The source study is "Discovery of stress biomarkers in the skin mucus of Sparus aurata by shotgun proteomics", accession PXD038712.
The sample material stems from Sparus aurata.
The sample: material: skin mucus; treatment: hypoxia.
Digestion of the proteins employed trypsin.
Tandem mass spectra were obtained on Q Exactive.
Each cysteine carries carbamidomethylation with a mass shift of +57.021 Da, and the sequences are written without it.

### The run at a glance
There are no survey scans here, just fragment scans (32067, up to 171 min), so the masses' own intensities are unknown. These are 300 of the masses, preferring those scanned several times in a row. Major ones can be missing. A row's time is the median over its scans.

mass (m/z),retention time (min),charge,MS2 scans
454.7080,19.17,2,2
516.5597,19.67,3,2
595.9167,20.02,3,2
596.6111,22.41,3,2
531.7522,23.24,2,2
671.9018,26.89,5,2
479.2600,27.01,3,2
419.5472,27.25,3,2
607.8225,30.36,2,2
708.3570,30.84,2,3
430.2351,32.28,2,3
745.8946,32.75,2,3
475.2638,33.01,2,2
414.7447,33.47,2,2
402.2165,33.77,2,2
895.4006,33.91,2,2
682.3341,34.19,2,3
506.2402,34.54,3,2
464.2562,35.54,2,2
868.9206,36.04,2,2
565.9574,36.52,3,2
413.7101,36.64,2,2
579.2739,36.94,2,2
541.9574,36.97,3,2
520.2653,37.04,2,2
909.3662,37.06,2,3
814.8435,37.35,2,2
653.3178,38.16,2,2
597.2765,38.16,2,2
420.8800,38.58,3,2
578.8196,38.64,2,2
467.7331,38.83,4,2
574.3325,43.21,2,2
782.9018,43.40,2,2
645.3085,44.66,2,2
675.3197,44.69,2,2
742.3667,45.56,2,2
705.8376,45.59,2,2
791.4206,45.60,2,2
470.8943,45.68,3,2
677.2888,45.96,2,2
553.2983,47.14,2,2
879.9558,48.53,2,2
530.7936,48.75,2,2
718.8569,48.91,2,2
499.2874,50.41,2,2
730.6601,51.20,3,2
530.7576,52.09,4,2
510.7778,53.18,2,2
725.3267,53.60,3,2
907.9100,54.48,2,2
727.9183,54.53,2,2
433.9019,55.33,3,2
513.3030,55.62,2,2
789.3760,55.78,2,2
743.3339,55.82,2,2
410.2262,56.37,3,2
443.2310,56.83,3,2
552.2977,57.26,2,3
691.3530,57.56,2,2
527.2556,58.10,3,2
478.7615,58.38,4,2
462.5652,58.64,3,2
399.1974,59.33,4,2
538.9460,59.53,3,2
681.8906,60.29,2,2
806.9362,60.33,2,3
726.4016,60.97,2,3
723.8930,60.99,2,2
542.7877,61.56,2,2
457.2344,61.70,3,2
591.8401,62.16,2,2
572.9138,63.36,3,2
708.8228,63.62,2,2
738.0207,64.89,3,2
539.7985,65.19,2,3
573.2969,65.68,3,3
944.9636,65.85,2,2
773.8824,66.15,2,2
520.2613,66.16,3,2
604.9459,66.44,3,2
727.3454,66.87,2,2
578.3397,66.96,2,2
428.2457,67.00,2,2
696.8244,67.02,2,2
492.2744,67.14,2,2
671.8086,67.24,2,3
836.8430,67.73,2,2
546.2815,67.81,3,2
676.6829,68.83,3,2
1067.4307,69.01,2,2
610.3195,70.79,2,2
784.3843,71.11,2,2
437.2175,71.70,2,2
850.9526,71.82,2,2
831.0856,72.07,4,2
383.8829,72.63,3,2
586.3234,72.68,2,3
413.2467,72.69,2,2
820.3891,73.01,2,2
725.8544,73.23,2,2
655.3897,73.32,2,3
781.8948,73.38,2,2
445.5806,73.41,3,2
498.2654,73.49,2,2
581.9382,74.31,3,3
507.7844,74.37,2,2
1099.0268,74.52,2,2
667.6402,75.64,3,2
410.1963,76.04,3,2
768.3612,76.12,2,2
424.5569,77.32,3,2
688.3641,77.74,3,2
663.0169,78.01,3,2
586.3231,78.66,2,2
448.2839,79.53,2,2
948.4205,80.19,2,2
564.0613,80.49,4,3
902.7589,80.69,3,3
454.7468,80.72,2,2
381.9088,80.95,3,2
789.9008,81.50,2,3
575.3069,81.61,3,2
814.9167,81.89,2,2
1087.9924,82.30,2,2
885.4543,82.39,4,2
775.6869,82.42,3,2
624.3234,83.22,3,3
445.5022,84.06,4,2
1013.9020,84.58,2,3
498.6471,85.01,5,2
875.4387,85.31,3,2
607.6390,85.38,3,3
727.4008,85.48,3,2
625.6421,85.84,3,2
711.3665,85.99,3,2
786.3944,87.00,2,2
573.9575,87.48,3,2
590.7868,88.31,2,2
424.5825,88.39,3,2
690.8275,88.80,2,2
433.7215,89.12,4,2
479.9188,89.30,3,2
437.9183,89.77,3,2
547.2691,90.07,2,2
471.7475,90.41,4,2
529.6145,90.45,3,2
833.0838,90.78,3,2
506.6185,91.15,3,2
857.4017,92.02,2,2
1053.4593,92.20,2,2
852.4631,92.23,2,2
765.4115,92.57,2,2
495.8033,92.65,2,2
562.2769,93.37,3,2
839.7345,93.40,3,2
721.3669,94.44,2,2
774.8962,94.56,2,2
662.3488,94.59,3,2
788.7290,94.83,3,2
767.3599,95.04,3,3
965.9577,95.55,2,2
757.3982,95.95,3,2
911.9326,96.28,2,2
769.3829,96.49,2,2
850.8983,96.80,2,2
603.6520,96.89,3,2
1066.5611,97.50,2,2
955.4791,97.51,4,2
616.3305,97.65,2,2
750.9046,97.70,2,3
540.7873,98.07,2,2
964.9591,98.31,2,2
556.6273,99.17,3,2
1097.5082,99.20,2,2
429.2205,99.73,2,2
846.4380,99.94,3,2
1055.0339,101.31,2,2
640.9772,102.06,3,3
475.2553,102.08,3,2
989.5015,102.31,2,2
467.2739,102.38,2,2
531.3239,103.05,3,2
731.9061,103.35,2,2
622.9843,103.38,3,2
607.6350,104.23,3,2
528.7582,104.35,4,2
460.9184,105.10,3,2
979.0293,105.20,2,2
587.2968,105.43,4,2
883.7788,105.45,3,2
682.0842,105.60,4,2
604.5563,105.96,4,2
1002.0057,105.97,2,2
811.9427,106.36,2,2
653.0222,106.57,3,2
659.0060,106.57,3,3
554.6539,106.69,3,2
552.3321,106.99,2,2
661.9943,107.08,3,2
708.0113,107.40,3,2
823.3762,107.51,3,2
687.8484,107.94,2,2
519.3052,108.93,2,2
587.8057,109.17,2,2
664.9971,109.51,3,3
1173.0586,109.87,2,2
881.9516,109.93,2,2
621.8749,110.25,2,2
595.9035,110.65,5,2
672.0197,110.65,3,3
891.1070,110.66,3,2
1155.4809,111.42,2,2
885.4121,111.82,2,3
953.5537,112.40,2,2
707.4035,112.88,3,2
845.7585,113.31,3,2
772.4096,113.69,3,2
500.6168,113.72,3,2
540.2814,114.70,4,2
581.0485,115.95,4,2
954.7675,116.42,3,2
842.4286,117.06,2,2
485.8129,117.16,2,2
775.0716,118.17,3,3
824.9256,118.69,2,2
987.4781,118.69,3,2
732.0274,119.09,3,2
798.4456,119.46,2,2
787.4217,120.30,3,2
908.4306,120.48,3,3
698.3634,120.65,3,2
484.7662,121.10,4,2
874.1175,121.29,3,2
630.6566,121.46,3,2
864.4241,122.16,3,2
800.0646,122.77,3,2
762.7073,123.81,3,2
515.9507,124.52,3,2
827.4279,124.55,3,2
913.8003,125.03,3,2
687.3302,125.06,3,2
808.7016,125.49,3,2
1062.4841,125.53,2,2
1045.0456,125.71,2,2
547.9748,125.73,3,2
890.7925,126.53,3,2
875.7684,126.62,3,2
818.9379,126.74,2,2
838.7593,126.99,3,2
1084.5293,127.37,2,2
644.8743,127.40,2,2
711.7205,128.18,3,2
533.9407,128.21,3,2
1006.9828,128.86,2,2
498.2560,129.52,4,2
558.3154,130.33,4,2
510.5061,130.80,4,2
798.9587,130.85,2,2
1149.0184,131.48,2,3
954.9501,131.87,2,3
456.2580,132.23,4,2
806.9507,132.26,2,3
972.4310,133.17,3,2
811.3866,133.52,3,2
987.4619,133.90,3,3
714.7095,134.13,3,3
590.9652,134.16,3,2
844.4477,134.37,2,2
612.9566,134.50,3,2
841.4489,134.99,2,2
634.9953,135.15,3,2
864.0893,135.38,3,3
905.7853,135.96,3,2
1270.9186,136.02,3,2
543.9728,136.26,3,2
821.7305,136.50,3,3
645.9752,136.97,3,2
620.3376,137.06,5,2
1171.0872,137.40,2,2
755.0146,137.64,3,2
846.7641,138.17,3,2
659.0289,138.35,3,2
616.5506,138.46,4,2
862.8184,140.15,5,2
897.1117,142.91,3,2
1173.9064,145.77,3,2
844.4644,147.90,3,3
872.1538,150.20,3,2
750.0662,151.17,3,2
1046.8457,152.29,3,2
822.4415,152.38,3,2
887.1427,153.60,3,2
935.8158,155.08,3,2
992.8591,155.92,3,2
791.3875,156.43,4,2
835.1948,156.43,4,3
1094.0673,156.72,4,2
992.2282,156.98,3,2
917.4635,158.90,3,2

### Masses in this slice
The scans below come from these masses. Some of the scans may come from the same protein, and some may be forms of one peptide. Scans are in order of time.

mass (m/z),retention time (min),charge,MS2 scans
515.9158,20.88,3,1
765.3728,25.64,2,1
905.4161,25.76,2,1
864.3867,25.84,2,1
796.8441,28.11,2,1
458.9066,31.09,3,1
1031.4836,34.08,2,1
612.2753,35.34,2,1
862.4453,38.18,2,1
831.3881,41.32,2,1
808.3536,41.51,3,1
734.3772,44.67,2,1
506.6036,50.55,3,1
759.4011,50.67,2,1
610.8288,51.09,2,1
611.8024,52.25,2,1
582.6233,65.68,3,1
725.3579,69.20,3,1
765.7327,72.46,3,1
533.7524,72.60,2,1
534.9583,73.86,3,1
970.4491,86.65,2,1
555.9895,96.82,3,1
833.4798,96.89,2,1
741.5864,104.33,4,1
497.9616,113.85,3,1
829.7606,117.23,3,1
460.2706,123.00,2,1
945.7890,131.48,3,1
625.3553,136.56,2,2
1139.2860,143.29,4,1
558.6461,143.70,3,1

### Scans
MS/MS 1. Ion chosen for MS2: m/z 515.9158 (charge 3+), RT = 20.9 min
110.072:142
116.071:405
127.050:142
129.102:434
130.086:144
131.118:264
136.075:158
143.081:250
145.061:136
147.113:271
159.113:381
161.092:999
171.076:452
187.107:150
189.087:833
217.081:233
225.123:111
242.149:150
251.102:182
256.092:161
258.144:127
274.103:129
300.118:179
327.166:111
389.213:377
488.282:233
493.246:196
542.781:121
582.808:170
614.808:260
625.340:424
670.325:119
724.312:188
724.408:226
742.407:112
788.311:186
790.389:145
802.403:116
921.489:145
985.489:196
Explained peaks: 147.113 [y1], 389.213 [y3], 488.282 [y4], 625.340 [y5], 724.408 [y6], 985.489 [y8], 493.246 [y8^2+], 542.781 [y9^2+], 614.808 [y11^2+], 189.087 [b2], 129.102 [y1-18], 130.086 [y1-17], 258.144 [y2-17], 921.489 [y8-64], 582.808 [y11-64^2+], 670.325 [y12-18^2+], 171.076 [b2-18], 300.118 [b3-18], 161.092 [a2], 127.050 [internal GS-18], 145.061 [internal GS], 159.113 [internal SV-28], 187.107 [internal SV], 217.081 [internal SE], 256.092 [internal SEG-18], 274.103 [internal SEG], 110.072 [imm(H)]
Candidate peptides: {"TSEGSVNM[Oxidation]VHVNQK": 0.99}

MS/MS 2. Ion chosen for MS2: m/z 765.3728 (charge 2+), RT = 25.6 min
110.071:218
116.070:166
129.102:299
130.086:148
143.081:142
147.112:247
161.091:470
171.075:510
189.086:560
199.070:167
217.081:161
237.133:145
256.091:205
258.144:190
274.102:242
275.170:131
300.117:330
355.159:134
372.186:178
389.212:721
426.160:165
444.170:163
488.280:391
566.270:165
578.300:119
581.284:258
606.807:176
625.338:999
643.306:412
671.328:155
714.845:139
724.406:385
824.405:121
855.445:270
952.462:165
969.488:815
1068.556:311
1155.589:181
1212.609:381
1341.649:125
Compared with scan 1, the neutral mass is about 15.99 Da lighter. Shared peaks include that scan's b2, y1, y3, y4, y5 and y6. Shifted by that mass, divided by the ion's charge: scan 1's y8 to 969.488, y11^2+ to 606.807.
Explained peaks: 147.112 [y1], 275.170 [y2], 389.212 [y3], 488.280 [y4], 625.338 [y5], 724.406 [y6], 855.445 [y7], 969.488 [y8], 1068.556 [y9], 1155.589 [y10], 578.300 [y10^2+], 1212.609 [y11], 606.807 [y11^2+], 1341.649 [y12], 671.328 [y12^2+], 714.845 [y13^2+], 189.086 [b2], 129.102 [y1-18], 130.086 [y1-17], 258.144 [y2-17], 372.186 [y3-17], 952.462 [y8-17], 171.075 [b2-18], 300.117 [b3-18], 444.170 [b5-18], 161.091 [a2], 199.070 [internal SE-18], 217.081 [internal SE], 237.133 [internal VH], 256.091 [internal SEG-18], 274.102 [internal SEG], 110.071 [imm(H)]
Candidate peptides: {"TSEGSVNMVHVNQK": 0.99}

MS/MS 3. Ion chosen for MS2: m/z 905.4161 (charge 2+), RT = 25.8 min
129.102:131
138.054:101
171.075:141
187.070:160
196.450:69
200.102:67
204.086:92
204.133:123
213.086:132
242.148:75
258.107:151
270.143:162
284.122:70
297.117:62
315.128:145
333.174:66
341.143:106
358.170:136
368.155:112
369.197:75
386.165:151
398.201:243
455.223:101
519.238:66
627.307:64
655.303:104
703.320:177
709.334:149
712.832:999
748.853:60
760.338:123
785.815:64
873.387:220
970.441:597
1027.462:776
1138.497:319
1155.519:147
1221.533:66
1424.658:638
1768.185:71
Explained peaks: 204.133 [y2], 333.174 [y3], 519.238 [y5], 703.320 [y7], 760.338 [y8], 873.387 [y9], 970.441 [y10], 1027.462 [y11], 1155.519 [y12], 1424.658 [y15], 712.832 [y15^2+], 187.070 [b2], 258.107 [b3], 315.128 [b4], 386.165 [b5], 655.303 [b8], 129.102 [y1-18], 1138.497 [y12-17], 297.117 [b4-18], 368.155 [b5-18], 358.170 [a5], 627.307 [a8], 171.075 [internal P[Oxidation]G], 200.102 [internal AGA], 270.143 [internal P[Oxidation]GV], 398.201 [internal P[Oxidation]GVQ], 455.223 [internal P[Oxidation]GVQG]
Candidate peptides: {"GEAGAP[Oxidation]GVQGPP[Oxidation]GPSGEEGK": 0.70}

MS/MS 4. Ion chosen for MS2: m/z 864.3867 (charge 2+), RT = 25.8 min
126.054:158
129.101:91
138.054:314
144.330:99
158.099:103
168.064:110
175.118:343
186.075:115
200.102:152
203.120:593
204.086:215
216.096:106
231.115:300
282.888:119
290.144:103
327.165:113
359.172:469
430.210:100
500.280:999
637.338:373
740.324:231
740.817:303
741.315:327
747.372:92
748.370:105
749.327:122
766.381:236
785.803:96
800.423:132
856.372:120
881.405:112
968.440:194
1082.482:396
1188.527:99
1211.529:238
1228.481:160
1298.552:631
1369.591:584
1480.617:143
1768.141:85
Explained peaks: 175.118 [y1], 290.144 [y2], 500.280 [y4], 637.338 [y5], 766.381 [y6], 881.405 [y7], 968.440 [y8], 1082.482 [y9], 1211.529 [y10], 1298.552 [y11], 1369.591 [y12], 749.327 [y13^2+], 231.115 [b2], 359.172 [b3], 430.210 [b4], 1228.481 [b11], 748.370 [y6-18], 1480.617 [y13-17], 740.324 [y13-18^2+], 740.817 [y13-17^2+], 203.120 [a2], 200.102 [internal QA], 741.315 [y13-17^2+ 13C]
Candidate peptides: {"MVQASENSDEHPLDR": 0.99}

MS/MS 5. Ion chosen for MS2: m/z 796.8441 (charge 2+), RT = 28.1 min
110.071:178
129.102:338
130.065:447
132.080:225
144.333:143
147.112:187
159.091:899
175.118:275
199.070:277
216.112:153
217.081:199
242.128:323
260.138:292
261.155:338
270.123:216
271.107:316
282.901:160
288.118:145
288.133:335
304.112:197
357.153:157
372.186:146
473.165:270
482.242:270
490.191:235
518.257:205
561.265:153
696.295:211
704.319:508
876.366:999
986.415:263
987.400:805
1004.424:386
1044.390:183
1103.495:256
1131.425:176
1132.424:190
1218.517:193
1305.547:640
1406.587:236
Explained peaks: 147.112 [y1], 261.155 [y2], 518.257 [y4], 704.319 [y6], 876.366 [y8], 1004.424 [y9], 1103.495 [y10], 1218.517 [y11], 1305.547 [y12], 1406.587 [y13], 288.133 [b2], 490.191 [b4], 129.102 [y1-18], 372.186 [y3-17], 986.415 [y9-18], 987.400 [y9-17], 270.123 [b2-18], 357.153 [b3-18], 260.138 [a2], 304.112 [internal TSD], 159.091 [imm(W)]
Candidate peptides: {"WTSDVQGDGEEQNK": 0.99}

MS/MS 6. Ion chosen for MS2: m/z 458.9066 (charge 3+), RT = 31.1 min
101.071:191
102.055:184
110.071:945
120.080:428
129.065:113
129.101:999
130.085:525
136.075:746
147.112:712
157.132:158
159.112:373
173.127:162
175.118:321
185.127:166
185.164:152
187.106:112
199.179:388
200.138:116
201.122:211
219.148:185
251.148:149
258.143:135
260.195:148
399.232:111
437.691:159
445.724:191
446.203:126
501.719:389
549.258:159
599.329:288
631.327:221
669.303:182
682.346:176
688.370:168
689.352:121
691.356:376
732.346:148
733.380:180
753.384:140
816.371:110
Explained peaks: 147.112 [y1], 260.195 [y2], 251.148 [b2], 437.691 [b7^2+], 501.719 [b8^2+], 129.101 [y1-18], 130.085 [y1-17], 549.258 [b9-18^2+], 101.071 [imm(Q)], 102.055 [imm(E)], 110.071 [imm(H)]
Candidate peptides: {"HLDEQHNQLLK": 0.90}

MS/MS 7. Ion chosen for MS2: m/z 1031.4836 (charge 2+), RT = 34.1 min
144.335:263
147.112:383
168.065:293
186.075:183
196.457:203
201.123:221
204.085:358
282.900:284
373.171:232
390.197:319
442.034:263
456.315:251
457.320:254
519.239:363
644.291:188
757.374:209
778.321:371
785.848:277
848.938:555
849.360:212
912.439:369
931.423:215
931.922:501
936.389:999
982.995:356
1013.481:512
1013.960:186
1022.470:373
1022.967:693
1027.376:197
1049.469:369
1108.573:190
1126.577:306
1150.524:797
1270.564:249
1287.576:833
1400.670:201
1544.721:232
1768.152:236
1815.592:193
Explained peaks: 147.112 [y1], 390.197 [y3], 519.239 [y4], 778.321 [y7], 849.360 [y8], 936.389 [y9], 1049.469 [y10], 1150.524 [y11], 1287.576 [y12], 644.291 [y12^2+], 1400.670 [y13], 931.423 [y18^2+], 201.123 [b2], 912.439 [b9], 1013.481 [b10], 1126.577 [b11], 373.171 [y3-17], 1270.564 [y12-17], 757.374 [b8-18], 1108.573 [b11-18], 1022.470 [precursor-18^2+], 1022.967 [precursor-17^2+]
Candidate peptides: {"VTSGESTLHTISASGDENEK": 0.99}

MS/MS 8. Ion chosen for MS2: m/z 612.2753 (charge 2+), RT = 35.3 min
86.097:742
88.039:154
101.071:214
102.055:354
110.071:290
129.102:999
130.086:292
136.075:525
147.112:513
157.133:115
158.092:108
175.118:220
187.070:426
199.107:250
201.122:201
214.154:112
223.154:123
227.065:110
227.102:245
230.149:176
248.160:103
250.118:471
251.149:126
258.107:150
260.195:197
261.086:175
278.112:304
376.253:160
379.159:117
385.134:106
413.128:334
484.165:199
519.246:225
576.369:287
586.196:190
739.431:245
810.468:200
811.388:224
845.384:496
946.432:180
Explained peaks: 147.112 [y1], 260.195 [y2], 845.384 [y7], 946.432 [y8], 278.112 [b2], 379.159 [b3], 129.102 [y1-18], 130.086 [y1-17], 261.086 [b2-17], 250.118 [a2], 586.196 [internal PEDED], 86.097 [imm(L/I)], 88.039 [imm(D)], 102.055 [imm(E)], 136.075 [imm(Y)]
Candidate peptides: {"NYTPEDEDLK": 0.90}

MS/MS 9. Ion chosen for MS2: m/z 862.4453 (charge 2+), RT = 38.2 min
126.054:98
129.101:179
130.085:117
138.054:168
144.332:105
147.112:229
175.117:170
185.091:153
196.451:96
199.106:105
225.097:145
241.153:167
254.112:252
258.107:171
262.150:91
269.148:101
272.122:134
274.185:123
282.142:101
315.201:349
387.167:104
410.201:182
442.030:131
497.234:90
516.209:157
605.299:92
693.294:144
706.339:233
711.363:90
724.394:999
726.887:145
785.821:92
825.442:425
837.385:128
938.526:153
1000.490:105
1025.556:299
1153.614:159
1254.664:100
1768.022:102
Explained peaks: 147.112 [y1], 315.201 [y3], 724.394 [y7], 825.442 [y8], 938.526 [y9], 1025.556 [y10], 1153.614 [y11], 1254.664 [y12], 726.887 [y14^2+], 185.091 [b2], 272.122 [b3], 1000.490 [b10], 129.101 [y1-18], 130.085 [y1-17], 254.112 [b3-18], 199.106 [internal PT], 282.142 [internal PPS], 410.201 [internal PPSQ]
Candidate peptides: {"PSSPTTQSITPPSQPAK": 0.99}

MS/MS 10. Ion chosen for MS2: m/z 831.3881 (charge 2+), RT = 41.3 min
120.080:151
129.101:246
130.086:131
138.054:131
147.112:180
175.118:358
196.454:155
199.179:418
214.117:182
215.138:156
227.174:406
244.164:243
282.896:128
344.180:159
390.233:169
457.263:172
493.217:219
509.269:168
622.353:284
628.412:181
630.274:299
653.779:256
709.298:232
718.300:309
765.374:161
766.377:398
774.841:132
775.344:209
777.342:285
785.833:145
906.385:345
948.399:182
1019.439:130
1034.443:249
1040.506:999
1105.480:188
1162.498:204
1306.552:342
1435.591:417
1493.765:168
Explained peaks: 175.118 [y1], 493.217 [y4], 630.274 [y5], 777.342 [y6], 906.385 [y7], 1034.443 [y8], 1105.480 [y9], 1162.498 [y10], 1306.552 [y12], 653.779 [y12^2+], 1435.591 [y13], 718.300 [y13^2+], 774.841 [y14^2+], 227.174 [b2], 709.298 [y13-18^2+], 199.179 [a2], 120.080 [imm(F)], 775.344 [y14^2+ 13C]
Candidate peptides: {"ILEGSGAQEFHCSAR": 0.99}

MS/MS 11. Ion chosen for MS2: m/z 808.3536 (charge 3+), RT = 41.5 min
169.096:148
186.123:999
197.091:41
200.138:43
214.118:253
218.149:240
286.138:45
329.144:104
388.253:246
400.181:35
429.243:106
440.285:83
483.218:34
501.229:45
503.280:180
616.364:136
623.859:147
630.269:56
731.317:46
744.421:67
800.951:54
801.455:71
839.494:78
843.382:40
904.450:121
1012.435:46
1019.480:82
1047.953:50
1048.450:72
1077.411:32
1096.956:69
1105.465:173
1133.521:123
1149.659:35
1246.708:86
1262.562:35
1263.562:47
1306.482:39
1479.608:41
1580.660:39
Explained peaks: none made
Candidate peptides: not identified

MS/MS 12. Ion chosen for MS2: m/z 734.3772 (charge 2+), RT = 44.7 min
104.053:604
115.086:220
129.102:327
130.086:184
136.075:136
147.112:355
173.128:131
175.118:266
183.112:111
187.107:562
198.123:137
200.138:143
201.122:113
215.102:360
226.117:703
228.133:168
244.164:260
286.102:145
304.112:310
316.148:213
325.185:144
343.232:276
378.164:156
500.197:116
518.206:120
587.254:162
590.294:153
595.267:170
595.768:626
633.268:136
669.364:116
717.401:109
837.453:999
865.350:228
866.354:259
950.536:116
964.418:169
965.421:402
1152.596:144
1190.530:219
Explained peaks: 147.112 [y1], 669.364 [y6], 837.453 [y8], 950.536 [y9], 1152.596 [y11], 215.102 [b2], 316.148 [b3], 518.206 [b5], 129.102 [y1-18], 130.086 [y1-17], 500.197 [b5-18], 1190.530 [b12-18], 595.768 [b12-18^2+], 187.107 [a2], 173.128 [internal VT-28], 183.112 [internal VT-18], 201.122 [internal VT], 226.117 [internal PAG], 286.102 [internal TSD-18], 304.112 [internal TSD]
Candidate peptides: {"DVTSDLPAGHQSLK": 0.90}
Likely interfering peptide: SGMPQVCDSCPVK, 2+, precursor 732.82. Ions: 343.232 [y3], 590.294 [y5], 865.350 [y7], 964.418 [y8]

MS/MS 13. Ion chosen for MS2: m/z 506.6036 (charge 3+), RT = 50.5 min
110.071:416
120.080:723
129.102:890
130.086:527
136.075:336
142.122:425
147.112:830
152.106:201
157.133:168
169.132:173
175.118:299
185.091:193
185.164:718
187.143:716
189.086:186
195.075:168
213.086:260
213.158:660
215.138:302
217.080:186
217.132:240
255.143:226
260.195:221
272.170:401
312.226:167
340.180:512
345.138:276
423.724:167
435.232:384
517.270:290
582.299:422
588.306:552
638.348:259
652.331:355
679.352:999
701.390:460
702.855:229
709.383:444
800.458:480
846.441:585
Explained peaks: 147.112 [y1], 260.195 [y2], 638.348 [y6], 709.383 [y7], 846.441 [y8], 423.724 [y8^2+], 652.331 [y12^2+], 702.855 [y13^2+], 215.138 [b2], 129.102 [y1-18], 130.086 [y1-17], 187.143 [a2], 345.138 [internal SEQ], 110.071 [imm(H)], 136.075 [imm(Y)]
Candidate peptides: {"LTSEQIHAGYSALK": 0.99}

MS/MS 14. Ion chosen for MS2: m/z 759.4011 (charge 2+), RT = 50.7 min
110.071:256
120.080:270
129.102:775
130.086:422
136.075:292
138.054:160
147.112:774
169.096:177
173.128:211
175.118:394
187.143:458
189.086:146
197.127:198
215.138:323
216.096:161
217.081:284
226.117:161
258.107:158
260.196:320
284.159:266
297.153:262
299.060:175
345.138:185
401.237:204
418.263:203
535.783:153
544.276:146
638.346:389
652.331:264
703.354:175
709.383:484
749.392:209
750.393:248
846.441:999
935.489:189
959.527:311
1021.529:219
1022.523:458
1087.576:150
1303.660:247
The same neutral mass as scan 13, at another charge and at about the same time. Recurring here: that scan's b2, y1, y2, y6, y7, y8 and y12^2+.
Explained peaks: 147.112 [y1], 260.196 [y2], 418.263 [y4], 638.346 [y6], 709.383 [y7], 846.441 [y8], 959.527 [y9], 1087.576 [y10], 1303.660 [y12], 652.331 [y12^2+], 215.138 [b2], 129.102 [y1-18], 130.086 [y1-17], 401.237 [y4-17], 535.783 [y10-17^2+], 197.127 [b2-18], 284.159 [b3-18], 187.143 [a2], 750.393 [precursor-18^2+], 189.086 [internal TS], 217.081 [internal SE], 258.107 [internal EQ], 345.138 [internal SEQ], 110.071 [imm(H)], 136.075 [imm(Y)]
Candidate peptides: {"LTSEQIHAGYSALK": 0.99}

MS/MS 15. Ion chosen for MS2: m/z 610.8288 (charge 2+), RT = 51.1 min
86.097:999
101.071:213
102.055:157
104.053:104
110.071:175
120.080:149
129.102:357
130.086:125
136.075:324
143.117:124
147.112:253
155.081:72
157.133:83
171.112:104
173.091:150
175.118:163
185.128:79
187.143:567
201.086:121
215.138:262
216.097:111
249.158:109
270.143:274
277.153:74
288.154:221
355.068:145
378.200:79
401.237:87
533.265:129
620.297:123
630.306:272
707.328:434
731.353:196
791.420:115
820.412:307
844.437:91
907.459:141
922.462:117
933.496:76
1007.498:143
Explained peaks: 175.118 [y1], 533.265 [y5], 620.297 [y6], 707.328 [y7], 820.412 [y8], 933.496 [y9], 288.154 [b3], 401.237 [b4], 270.143 [b3-18], 86.097 [imm(L/I)]
Candidate peptides: {"SSLLLSSPSSSR": 0.99}

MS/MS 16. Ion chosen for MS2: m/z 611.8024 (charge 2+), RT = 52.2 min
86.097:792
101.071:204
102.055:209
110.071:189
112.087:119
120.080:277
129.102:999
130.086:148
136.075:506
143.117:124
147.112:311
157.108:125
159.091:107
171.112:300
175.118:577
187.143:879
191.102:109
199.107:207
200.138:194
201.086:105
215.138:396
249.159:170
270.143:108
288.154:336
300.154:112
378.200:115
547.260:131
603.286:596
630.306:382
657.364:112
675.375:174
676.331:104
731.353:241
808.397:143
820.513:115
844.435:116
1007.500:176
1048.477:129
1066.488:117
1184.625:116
Explained peaks: 175.118 [y1], 676.331 [y5], 1066.488 [y8], 547.260 [b4], 1048.477 [b8], 157.108 [y1-18], 603.286 [precursor-17^2+], 102.055 [imm(E)], 112.087 [imm(R-17)], 120.080 [imm(F)], 159.091 [imm(W)]
Candidate peptides: {"RNFEWVSER": 0.90}
Likely interfering peptide: TLYLTPEQEK, 2+, precursor 611.32. Ions: 147.112 [y1], 215.138 [b2], 378.200 [b3], 630.306 [y5], 731.353 [y6], 844.435 [y7], 1007.500 [y8]

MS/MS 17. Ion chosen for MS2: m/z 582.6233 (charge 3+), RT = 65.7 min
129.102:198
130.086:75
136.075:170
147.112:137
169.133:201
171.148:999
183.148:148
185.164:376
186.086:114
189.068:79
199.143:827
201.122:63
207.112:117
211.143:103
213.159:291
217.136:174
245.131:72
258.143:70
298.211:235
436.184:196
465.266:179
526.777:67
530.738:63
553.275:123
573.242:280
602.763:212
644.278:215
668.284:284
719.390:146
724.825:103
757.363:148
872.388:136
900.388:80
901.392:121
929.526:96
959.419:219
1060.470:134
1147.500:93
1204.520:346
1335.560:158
Explained peaks: 147.112 [y1], 436.184 [y3], 573.242 [y4], 644.278 [y5], 757.363 [y6], 872.388 [y7], 959.419 [y8], 1060.470 [y9], 530.738 [y9^2+], 1147.500 [y10], 1204.520 [y11], 602.763 [y11^2+], 1335.560 [y12], 668.284 [y12^2+], 724.825 [y13^2+], 199.143 [b2], 298.211 [b3], 129.102 [y1-18], 130.086 [y1-17], 258.143 [y2-18], 171.148 [a2], 185.164 [internal VL-28], 189.068 [internal MG], 213.159 [internal VL], 217.136 [internal LM-28], 245.131 [internal LM]
Candidate peptides: {"VVVLMGSTSDLAHCEK": 0.99}

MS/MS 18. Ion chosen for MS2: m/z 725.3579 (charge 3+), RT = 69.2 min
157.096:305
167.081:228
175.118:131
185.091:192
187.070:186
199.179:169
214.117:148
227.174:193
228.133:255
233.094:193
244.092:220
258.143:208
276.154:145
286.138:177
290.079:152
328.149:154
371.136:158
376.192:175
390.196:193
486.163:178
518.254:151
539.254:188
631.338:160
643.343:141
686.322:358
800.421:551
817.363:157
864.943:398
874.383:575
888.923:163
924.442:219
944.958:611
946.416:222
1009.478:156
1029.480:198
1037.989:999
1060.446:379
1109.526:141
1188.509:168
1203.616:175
Explained peaks: 276.154 [y2], 390.196 [y3], 518.254 [y4], 631.338 [y5], 643.343 [y10^2+], 800.421 [y13^2+], 864.943 [y14^2+], 944.958 [y15^2+], 1009.478 [y16^2+], 1037.989 [y17^2+], 157.096 [b2], 286.138 [b3], 1029.480 [y17-17^2+], 258.143 [a3], 187.070 [internal GE], 228.133 [internal NI], 244.092 [internal NE], 290.079 [internal EC]
Candidate peptides: {"VGECESNIRELQQLQNEK": 0.99}
Likely interfering peptide: EMQDAGMFYSNR, 2+, precursor 724.80. Ions: 175.118 [y1], 376.192 [y3], 539.254 [y4], 686.322 [y5], 817.363 [y6], 874.383 [y7], 1060.446 [y9], 1188.509 [y10]

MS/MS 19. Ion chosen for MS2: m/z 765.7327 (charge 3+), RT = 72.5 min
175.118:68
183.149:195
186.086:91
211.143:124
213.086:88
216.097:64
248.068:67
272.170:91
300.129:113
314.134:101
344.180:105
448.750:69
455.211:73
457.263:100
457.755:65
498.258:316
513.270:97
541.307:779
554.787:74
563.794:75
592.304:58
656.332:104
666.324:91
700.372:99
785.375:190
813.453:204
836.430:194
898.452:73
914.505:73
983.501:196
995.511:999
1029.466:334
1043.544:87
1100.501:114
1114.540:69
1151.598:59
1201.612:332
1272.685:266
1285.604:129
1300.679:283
Explained peaks: 175.118 [y1], 272.170 [y2], 541.307 [y5], 656.332 [y6], 785.375 [y7], 898.452 [y8], 995.511 [y9], 498.258 [y9^2+], 1151.598 [y11], 700.372 [b6], 813.453 [b7], 914.505 [b8], 457.755 [b8^2+], 1043.544 [b9], 1201.612 [b11], 1300.679 [b12], 448.750 [b8-18^2+], 513.270 [b9-18^2+], 563.794 [b10-18^2+], 592.304 [b11-18^2+], 1272.685 [a12], 183.149 [internal PL-28], 211.143 [internal PL], 213.086 [internal DP], 216.097 [internal NT], 344.180 [internal LTE], 455.211 [internal PLED]
Candidate peptides: {"RVQNTTLTETGVPLEDPATPR": 0.99}

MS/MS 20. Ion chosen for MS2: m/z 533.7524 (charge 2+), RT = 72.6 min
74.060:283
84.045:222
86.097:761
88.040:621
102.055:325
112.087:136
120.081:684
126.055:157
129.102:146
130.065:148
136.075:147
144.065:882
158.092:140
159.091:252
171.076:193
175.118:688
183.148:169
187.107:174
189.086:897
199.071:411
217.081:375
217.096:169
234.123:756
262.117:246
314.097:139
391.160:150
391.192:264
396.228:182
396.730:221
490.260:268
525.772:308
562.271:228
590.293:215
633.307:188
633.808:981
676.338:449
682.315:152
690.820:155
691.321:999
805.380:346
Compared with scan 16, this peptide measures about 156.10 Da lighter. The peaks in common include that scan's y1 and y5. Moved by the same mass: that scan's b4 to 391.160 (b3 here).
Explained peaks: 175.118 [y1], 391.192 [y3], 490.260 [y4], 676.338 [y5], 805.380 [y6], 262.117 [b2], 391.160 [b3], 158.092 [y1-17], 234.123 [a2], 84.045 [imm(E-18)], 102.055 [imm(E)], 112.087 [imm(R-17)], 120.081 [imm(F)], 159.091 [imm(W)]
Candidate peptides: {"NFEWVSER": 0.99}

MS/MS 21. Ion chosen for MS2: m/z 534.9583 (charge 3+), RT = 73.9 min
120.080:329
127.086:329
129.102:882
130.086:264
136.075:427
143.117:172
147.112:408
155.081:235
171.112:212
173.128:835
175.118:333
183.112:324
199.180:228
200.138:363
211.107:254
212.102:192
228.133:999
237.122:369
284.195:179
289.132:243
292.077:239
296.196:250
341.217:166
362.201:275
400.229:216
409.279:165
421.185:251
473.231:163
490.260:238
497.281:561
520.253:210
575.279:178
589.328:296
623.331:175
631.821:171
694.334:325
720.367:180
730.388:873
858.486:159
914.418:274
Explained peaks: 147.112 [y1], 421.185 [y3], 520.253 [y4], 730.388 [y6], 858.486 [y7], 575.279 [y9^2+], 631.821 [y10^2+], 228.133 [b2], 341.217 [b3], 129.102 [y1-18], 130.086 [y1-17], 211.107 [b2-17], 720.367 [b12-17^2+], 200.138 [a2]
Candidate peptides: {"LNIIMCKPIVCNK": 0.99}

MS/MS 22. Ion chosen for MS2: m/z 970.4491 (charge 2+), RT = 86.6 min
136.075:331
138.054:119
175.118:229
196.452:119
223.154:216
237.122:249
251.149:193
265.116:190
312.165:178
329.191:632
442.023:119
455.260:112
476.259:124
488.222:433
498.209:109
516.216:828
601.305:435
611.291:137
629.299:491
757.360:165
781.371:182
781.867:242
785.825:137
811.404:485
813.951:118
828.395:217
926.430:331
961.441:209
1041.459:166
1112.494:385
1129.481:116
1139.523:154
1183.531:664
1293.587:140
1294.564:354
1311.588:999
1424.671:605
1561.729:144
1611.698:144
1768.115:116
Explained peaks: 175.118 [y1], 329.191 [y3], 476.259 [y4], 811.404 [y7], 926.430 [y8], 1041.459 [y9], 1112.494 [y10], 1183.531 [y11], 1311.588 [y12], 1424.671 [y13], 1561.729 [y14], 781.371 [y14^2+], 516.216 [b5], 629.299 [b6], 757.360 [b7], 828.395 [b8], 1129.481 [b11], 1611.698 [b15], 312.165 [y3-17], 1293.587 [y12-18], 1294.564 [y12-17], 498.209 [b5-18], 611.291 [b6-18], 488.222 [a5], 601.305 [a6], 961.441 [precursor-18^2+], 223.154 [internal HI-28], 251.149 [internal HI], 136.075 [imm(Y)], 781.867 [y14^2+ 13C]
Candidate peptides: {"GTGYHIQAADDSTFFPGR": 0.99}

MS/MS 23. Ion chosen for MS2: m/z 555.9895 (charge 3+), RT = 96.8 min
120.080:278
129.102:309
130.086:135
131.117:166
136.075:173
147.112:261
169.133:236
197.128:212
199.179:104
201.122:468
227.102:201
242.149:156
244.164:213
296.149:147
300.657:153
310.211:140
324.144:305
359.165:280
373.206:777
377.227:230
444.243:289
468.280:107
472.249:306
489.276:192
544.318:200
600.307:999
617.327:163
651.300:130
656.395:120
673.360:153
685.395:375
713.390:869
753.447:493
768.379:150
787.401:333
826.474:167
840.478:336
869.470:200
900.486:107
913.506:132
Explained peaks: 147.112 [y1], 373.206 [y3], 444.243 [y4], 656.395 [y6], 753.447 [y7], 377.227 [y7^2+], 840.478 [y8], 359.165 [b3], 472.249 [b4], 600.307 [b5], 300.657 [b5^2+], 713.390 [b6], 826.474 [b7], 913.506 [b8], 129.102 [y1-18], 130.086 [y1-17], 468.280 [y9-18^2+], 685.395 [a6], 169.133 [internal PV-28], 197.128 [internal PV], 201.122 [internal LS], 227.102 [internal PE], 242.149 [internal IQ], 310.211 [internal PVL]
Candidate peptides: {"RSDIQLLSPVLAPEK": 0.99}
Likely interfering peptide: HWPFTVINEGSRPK, 3+, precursor 556.63. Ions: 244.164 [y2], 324.144 [b2], 544.318 [y5], 673.360 [y6], 768.379 [b6], 787.401 [y7], 900.486 [y8]

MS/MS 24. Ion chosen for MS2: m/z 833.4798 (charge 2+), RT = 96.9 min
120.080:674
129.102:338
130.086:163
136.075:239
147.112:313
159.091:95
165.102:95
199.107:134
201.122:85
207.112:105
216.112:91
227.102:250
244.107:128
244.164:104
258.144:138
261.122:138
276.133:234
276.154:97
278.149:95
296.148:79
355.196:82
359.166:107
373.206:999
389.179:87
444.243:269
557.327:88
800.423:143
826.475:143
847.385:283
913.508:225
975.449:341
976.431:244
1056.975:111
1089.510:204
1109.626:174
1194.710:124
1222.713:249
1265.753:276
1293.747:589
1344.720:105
The same neutral mass as scan 23, at another charge and at about the same time. Recurring here: that scan's b3, b7, b8, y1, y3 and y4.
Explained peaks: 147.112 [y1], 276.154 [y2], 373.206 [y3], 444.243 [y4], 557.327 [y5], 1194.710 [y11], 359.166 [b3], 826.475 [b7], 913.508 [b8], 1109.626 [b10], 1222.713 [b11], 1293.747 [b12], 129.102 [y1-18], 130.086 [y1-17], 258.144 [y2-18], 355.196 [y3-18], 1265.753 [a12], 199.107 [internal PE-28], 201.122 [internal LS], 227.102 [internal PE]
Candidate peptides: {"RSDIQLLSPVLAPEK": 0.99}

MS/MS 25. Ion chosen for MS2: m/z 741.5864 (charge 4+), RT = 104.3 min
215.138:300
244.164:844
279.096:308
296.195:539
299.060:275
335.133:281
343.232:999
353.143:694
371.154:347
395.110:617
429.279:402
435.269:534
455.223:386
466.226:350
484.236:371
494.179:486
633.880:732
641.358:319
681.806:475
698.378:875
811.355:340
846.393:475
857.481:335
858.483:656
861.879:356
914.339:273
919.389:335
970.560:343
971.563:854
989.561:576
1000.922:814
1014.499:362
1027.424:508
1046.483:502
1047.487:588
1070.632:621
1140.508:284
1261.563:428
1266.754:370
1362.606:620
Explained peaks: 244.164 [y2], 429.279 [y4], 641.358 [y6], 698.378 [y7], 1014.499 [y10], 1261.563 [y12], 1362.606 [y13], 681.806 [y13^2+], 811.355 [y15^2+], 861.879 [y16^2+], 919.389 [y17^2+], 1000.922 [y18^2+], 371.154 [b4-18], 484.236 [b5-18], 846.393 [b8-18]
Candidate peptides: {"EGTTLFNTVYDTCVTSCGCVGPDGKPK": 0.90}

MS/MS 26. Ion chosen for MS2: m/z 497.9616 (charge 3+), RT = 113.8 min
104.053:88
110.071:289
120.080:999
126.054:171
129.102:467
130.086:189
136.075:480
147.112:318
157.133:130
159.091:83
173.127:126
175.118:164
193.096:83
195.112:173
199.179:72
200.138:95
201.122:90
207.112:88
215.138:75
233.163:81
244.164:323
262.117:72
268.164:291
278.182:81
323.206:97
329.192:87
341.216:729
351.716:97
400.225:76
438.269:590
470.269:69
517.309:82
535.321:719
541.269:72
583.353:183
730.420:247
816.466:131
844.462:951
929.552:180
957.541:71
Explained peaks: 147.112 [y1], 244.164 [y2], 341.216 [y3], 438.269 [y4], 535.321 [y5], 268.164 [y5^2+], 470.269 [b4], 583.353 [b5], 730.420 [b6], 844.462 [b7], 957.541 [b8], 129.102 [y1-18], 130.086 [y1-17], 323.206 [y3-18], 157.133 [a2], 816.466 [a7], 929.552 [a8], 195.112 [internal PP], 262.117 [internal FN], 120.080 [imm(F)]
Candidate peptides: {"ALRELFNIPPPPK": 0.99}

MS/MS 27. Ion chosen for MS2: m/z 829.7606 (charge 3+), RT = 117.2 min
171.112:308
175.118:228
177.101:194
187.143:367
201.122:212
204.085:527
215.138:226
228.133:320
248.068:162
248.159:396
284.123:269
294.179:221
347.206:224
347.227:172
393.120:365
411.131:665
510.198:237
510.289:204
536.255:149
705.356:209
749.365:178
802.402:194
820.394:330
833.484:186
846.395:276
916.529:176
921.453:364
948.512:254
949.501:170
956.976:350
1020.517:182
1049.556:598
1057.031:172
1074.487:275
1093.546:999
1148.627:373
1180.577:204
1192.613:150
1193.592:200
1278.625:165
Explained peaks: 248.159 [y2], 347.227 [y3], 510.289 [y4], 1093.546 [y10], 1192.613 [y11], 921.453 [y18^2+], 956.976 [y19^2+], 1057.031 [y21^2+], 171.112 [b2], 228.133 [b3], 1278.625 [b14-17]
Candidate peptides: {"GLGFSIAGGVGNQHVPGDNSIYVTK": 0.90}

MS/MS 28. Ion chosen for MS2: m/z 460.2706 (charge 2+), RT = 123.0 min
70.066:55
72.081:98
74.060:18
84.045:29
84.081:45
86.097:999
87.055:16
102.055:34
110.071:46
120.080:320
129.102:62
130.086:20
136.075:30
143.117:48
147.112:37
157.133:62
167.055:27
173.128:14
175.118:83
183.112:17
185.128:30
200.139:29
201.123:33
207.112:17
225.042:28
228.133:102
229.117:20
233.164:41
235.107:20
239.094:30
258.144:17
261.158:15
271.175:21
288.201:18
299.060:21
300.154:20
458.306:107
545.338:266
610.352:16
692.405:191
Explained peaks: 147.112 [y1], 545.338 [y4], 692.405 [y5], 228.133 [b2], 129.102 [y1-18], 130.086 [y1-17], 87.055 [a1], 200.139 [a2], 233.164 [internal LF-28], 261.158 [internal LF], 84.045 [imm(E-18)], 84.081 [imm(K-17)], 86.097 [imm(L/I)], 102.055 [imm(E)], 120.080 [imm(F)]
Candidate peptides: {"NLFEIRK": 0.90}

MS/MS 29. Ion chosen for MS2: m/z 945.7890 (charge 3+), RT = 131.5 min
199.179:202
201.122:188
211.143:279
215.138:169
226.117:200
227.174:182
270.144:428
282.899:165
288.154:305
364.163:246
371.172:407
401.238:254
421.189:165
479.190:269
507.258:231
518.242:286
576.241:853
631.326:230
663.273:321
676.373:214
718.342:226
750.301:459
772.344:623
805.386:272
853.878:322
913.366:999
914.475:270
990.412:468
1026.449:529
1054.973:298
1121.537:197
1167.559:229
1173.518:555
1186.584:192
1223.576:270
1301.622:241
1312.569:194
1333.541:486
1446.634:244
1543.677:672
Explained peaks: 805.386 [y6], 1121.537 [y9], 990.412 [y16^2+], 288.154 [b3], 401.238 [b4], 270.144 [b3-18]
Candidate peptides: {"SSILLDVKPWDDETDMGKLEECVR": 0.60}

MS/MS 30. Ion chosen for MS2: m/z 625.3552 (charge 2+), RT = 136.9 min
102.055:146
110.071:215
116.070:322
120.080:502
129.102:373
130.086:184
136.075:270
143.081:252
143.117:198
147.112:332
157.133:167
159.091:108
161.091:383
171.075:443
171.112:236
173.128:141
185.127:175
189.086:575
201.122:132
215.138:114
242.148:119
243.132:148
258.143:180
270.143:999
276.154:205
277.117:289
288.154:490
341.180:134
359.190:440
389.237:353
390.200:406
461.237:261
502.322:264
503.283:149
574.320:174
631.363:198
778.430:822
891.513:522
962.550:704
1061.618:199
Explained peaks: 147.112 [y1], 276.154 [y2], 389.237 [y3], 502.322 [y4], 631.363 [y5], 778.430 [y6], 891.513 [y7], 962.550 [y8], 1061.618 [y9], 189.086 [b2], 288.154 [b3], 359.190 [b4], 129.102 [y1-18], 130.086 [y1-17], 258.143 [y2-18], 171.075 [b2-18], 270.143 [b3-18], 341.180 [b4-18], 161.091 [a2], 143.117 [internal VA-28], 157.133 [internal AI-28], 171.112 [internal VA], 173.128 [internal TV-28], 185.127 [internal AI], 201.122 [internal TV], 215.138 [internal EI-28], 243.132 [internal EI], 277.117 [internal FE], 390.200 [internal IFE], 461.237 [internal AIFE], 503.283 [internal IFEI], 102.055 [imm(E)], 120.080 [imm(F)]
Candidate peptides: {"STVAIFEILEK": 0.99}

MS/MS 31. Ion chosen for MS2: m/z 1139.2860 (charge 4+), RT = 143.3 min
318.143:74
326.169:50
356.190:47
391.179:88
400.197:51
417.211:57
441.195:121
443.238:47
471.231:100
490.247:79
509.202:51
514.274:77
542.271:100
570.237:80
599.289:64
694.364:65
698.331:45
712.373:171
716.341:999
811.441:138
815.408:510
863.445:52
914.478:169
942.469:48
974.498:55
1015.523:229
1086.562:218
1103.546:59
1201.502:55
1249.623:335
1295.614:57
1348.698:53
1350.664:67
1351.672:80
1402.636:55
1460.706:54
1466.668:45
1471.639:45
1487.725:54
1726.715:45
Explained peaks: none made
Candidate peptides: none found

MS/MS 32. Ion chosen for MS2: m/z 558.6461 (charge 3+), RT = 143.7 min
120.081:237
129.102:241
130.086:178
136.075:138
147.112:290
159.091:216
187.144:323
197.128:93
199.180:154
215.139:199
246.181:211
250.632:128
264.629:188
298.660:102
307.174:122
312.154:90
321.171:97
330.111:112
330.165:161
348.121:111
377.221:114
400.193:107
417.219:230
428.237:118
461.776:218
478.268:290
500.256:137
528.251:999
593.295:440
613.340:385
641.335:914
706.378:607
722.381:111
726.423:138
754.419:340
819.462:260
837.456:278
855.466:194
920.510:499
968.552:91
Explained peaks: 147.112 [y1], 246.181 [y2], 377.221 [y3], 478.268 [y4], 593.295 [y5], 706.378 [y6], 819.462 [y7], 920.510 [y8], 400.193 [b3], 528.251 [b4], 264.629 [b4^2+], 641.335 [b5], 321.171 [b5^2+], 754.419 [b6], 855.466 [b7], 428.237 [b7^2+], 968.552 [b8], 129.102 [y1-18], 130.086 [y1-17], 837.456 [b7-18], 500.256 [a4], 613.340 [a5], 726.423 [a6], 187.144 [internal LT-28], 197.128 [internal LT-18], 215.139 [internal LT], 312.154 [internal IDT-18], 330.111 [internal DTM-18], 330.165 [internal IDT], 348.121 [internal DTM]
Candidate peptides: {"DRQQLLTLIDTMVK": 0.99}

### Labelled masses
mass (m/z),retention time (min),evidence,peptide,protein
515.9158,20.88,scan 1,TSEGSVNM[Oxidation]VHVNQK,Uncharacterized protein (A0A671UBK6)
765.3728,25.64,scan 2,TSEGSVNMVHVNQK,Uncharacterized protein (A0A671UBK6)
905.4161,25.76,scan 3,GEAGAP[Oxidation]GVQGPP[Oxidation]GPSGEEGK (uncertain),"col1a1a, if the peptide is right"
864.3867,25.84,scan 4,MVQASENSDEHPLDR,PARP2
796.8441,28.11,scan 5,WTSDVQGDGEEQNK,14-3-3 protein epsilon (A0A671W001)
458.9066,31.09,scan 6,HLDEQHNQLLK,STK10
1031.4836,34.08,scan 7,VTSGESTLHTISASGDENEK,Proteoglycan 4-like (A0A671XEP0)
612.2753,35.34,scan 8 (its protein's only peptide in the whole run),NYTPEDEDLK,ccdc12 (rests on one peptide)
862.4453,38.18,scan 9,PSSPTTQSITPPSQPAK,Disks large homolog 1 (A0A671YPS3)
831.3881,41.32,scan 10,ILEGSGAQEFHCSAR,CUTC
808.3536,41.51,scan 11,unknown,-
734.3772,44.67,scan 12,DVTSDLPAGHQSLK,Uncharacterized LOC115581327 (A0A671UD28)
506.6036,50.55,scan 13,LTSEQIHAGYSALK,PARP2
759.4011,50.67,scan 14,LTSEQIHAGYSALK,PARP2
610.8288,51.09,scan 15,SSLLLSSPSSSR,Proteoglycan 4-like (A0A671XEP0)
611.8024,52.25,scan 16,RNFEWVSER,PAICS
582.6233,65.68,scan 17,VVVLMGSTSDLAHCEK,PAICS
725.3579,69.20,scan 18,VGECESNIRELQQLQNEK,STK10
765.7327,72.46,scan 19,RVQNTTLTETGVPLEDPATPR,dis3l2
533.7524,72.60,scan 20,NFEWVSER,PAICS
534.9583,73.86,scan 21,LNIIMCKPIVCNK,Uncharacterized protein (A0A671UBK6)
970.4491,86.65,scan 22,GTGYHIQAADDSTFFPGR,FARSB
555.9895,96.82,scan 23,RSDIQLLSPVLAPEK,FAHD2A
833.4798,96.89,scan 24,RSDIQLLSPVLAPEK,FAHD2A
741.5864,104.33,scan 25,EGTTLFNTVYDTCVTSCGCVGPDGKPK,Uncharacterized protein (A0A671UBK6)
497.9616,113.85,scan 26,ALRELFNIPPPPK,Proteoglycan 4-like (A0A671XEP0)
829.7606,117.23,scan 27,GLGFSIAGGVGNQHVPGDNSIYVTK,Disks large homolog 1 (A0A671YPS3)
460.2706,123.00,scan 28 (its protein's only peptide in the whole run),NLFEIRK,b3galt8 (rests on one peptide)
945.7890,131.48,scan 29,SSILLDVKPWDDETDMGKLEECVR (uncertain),"FARSB, if the peptide is right"
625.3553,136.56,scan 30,STVAIFEILEK,PAICS
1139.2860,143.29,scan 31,unknown,-
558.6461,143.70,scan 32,DRQQLLTLIDTMVK,Uncharacterized LOC115581327 (A0A671UD28)

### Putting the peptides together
- Scans 1, 2, 21 and 25: 3 peptides of Uncharacterized protein (A0A671UBK6). These scans cover residues 214-227, 458-484 and 830-842 of its 1041 residues.
- Scans 4, 13 and 14: 2 peptides of Poly [ADP-ribose] polymerase (PARP2, A0A671WGA3). These scans cover residues 336-349 and 412-426 of its 649 residues.
- Scans 6 and 18: 2 peptides of non-specific serine/threonine protein kinase (STK10, A0A671X4Z8). These scans cover residues 941-958 and 972-982 of its 1039 residues.
- Scans 7, 15 and 26: 3 peptides of Proteoglycan 4-like (LOC115566136, A0A671XEP0). These scans cover residues 395-406, 551-570 and 734-746 of its 1717 residues.
- Scans 9 and 27: 2 peptides of Disks large homolog 1 (LOC115590749, A0A671YPS3). These scans cover residues 148-164 and 546-570 of its 1107 residues.
- Scans 12 and 32: 2 peptides of Uncharacterized LOC115581327 (LOC115581327, A0A671UD28). These scans cover residues 202-215 and 229-242 of its 1410 residues.
- Scans 16, 17, 20 and 30: 4 peptides of PurE domain-containing protein (PAICS, A0A671TYT7). These scans cover residues 782-792, 861-869 and 882-897 of its 1039 residues.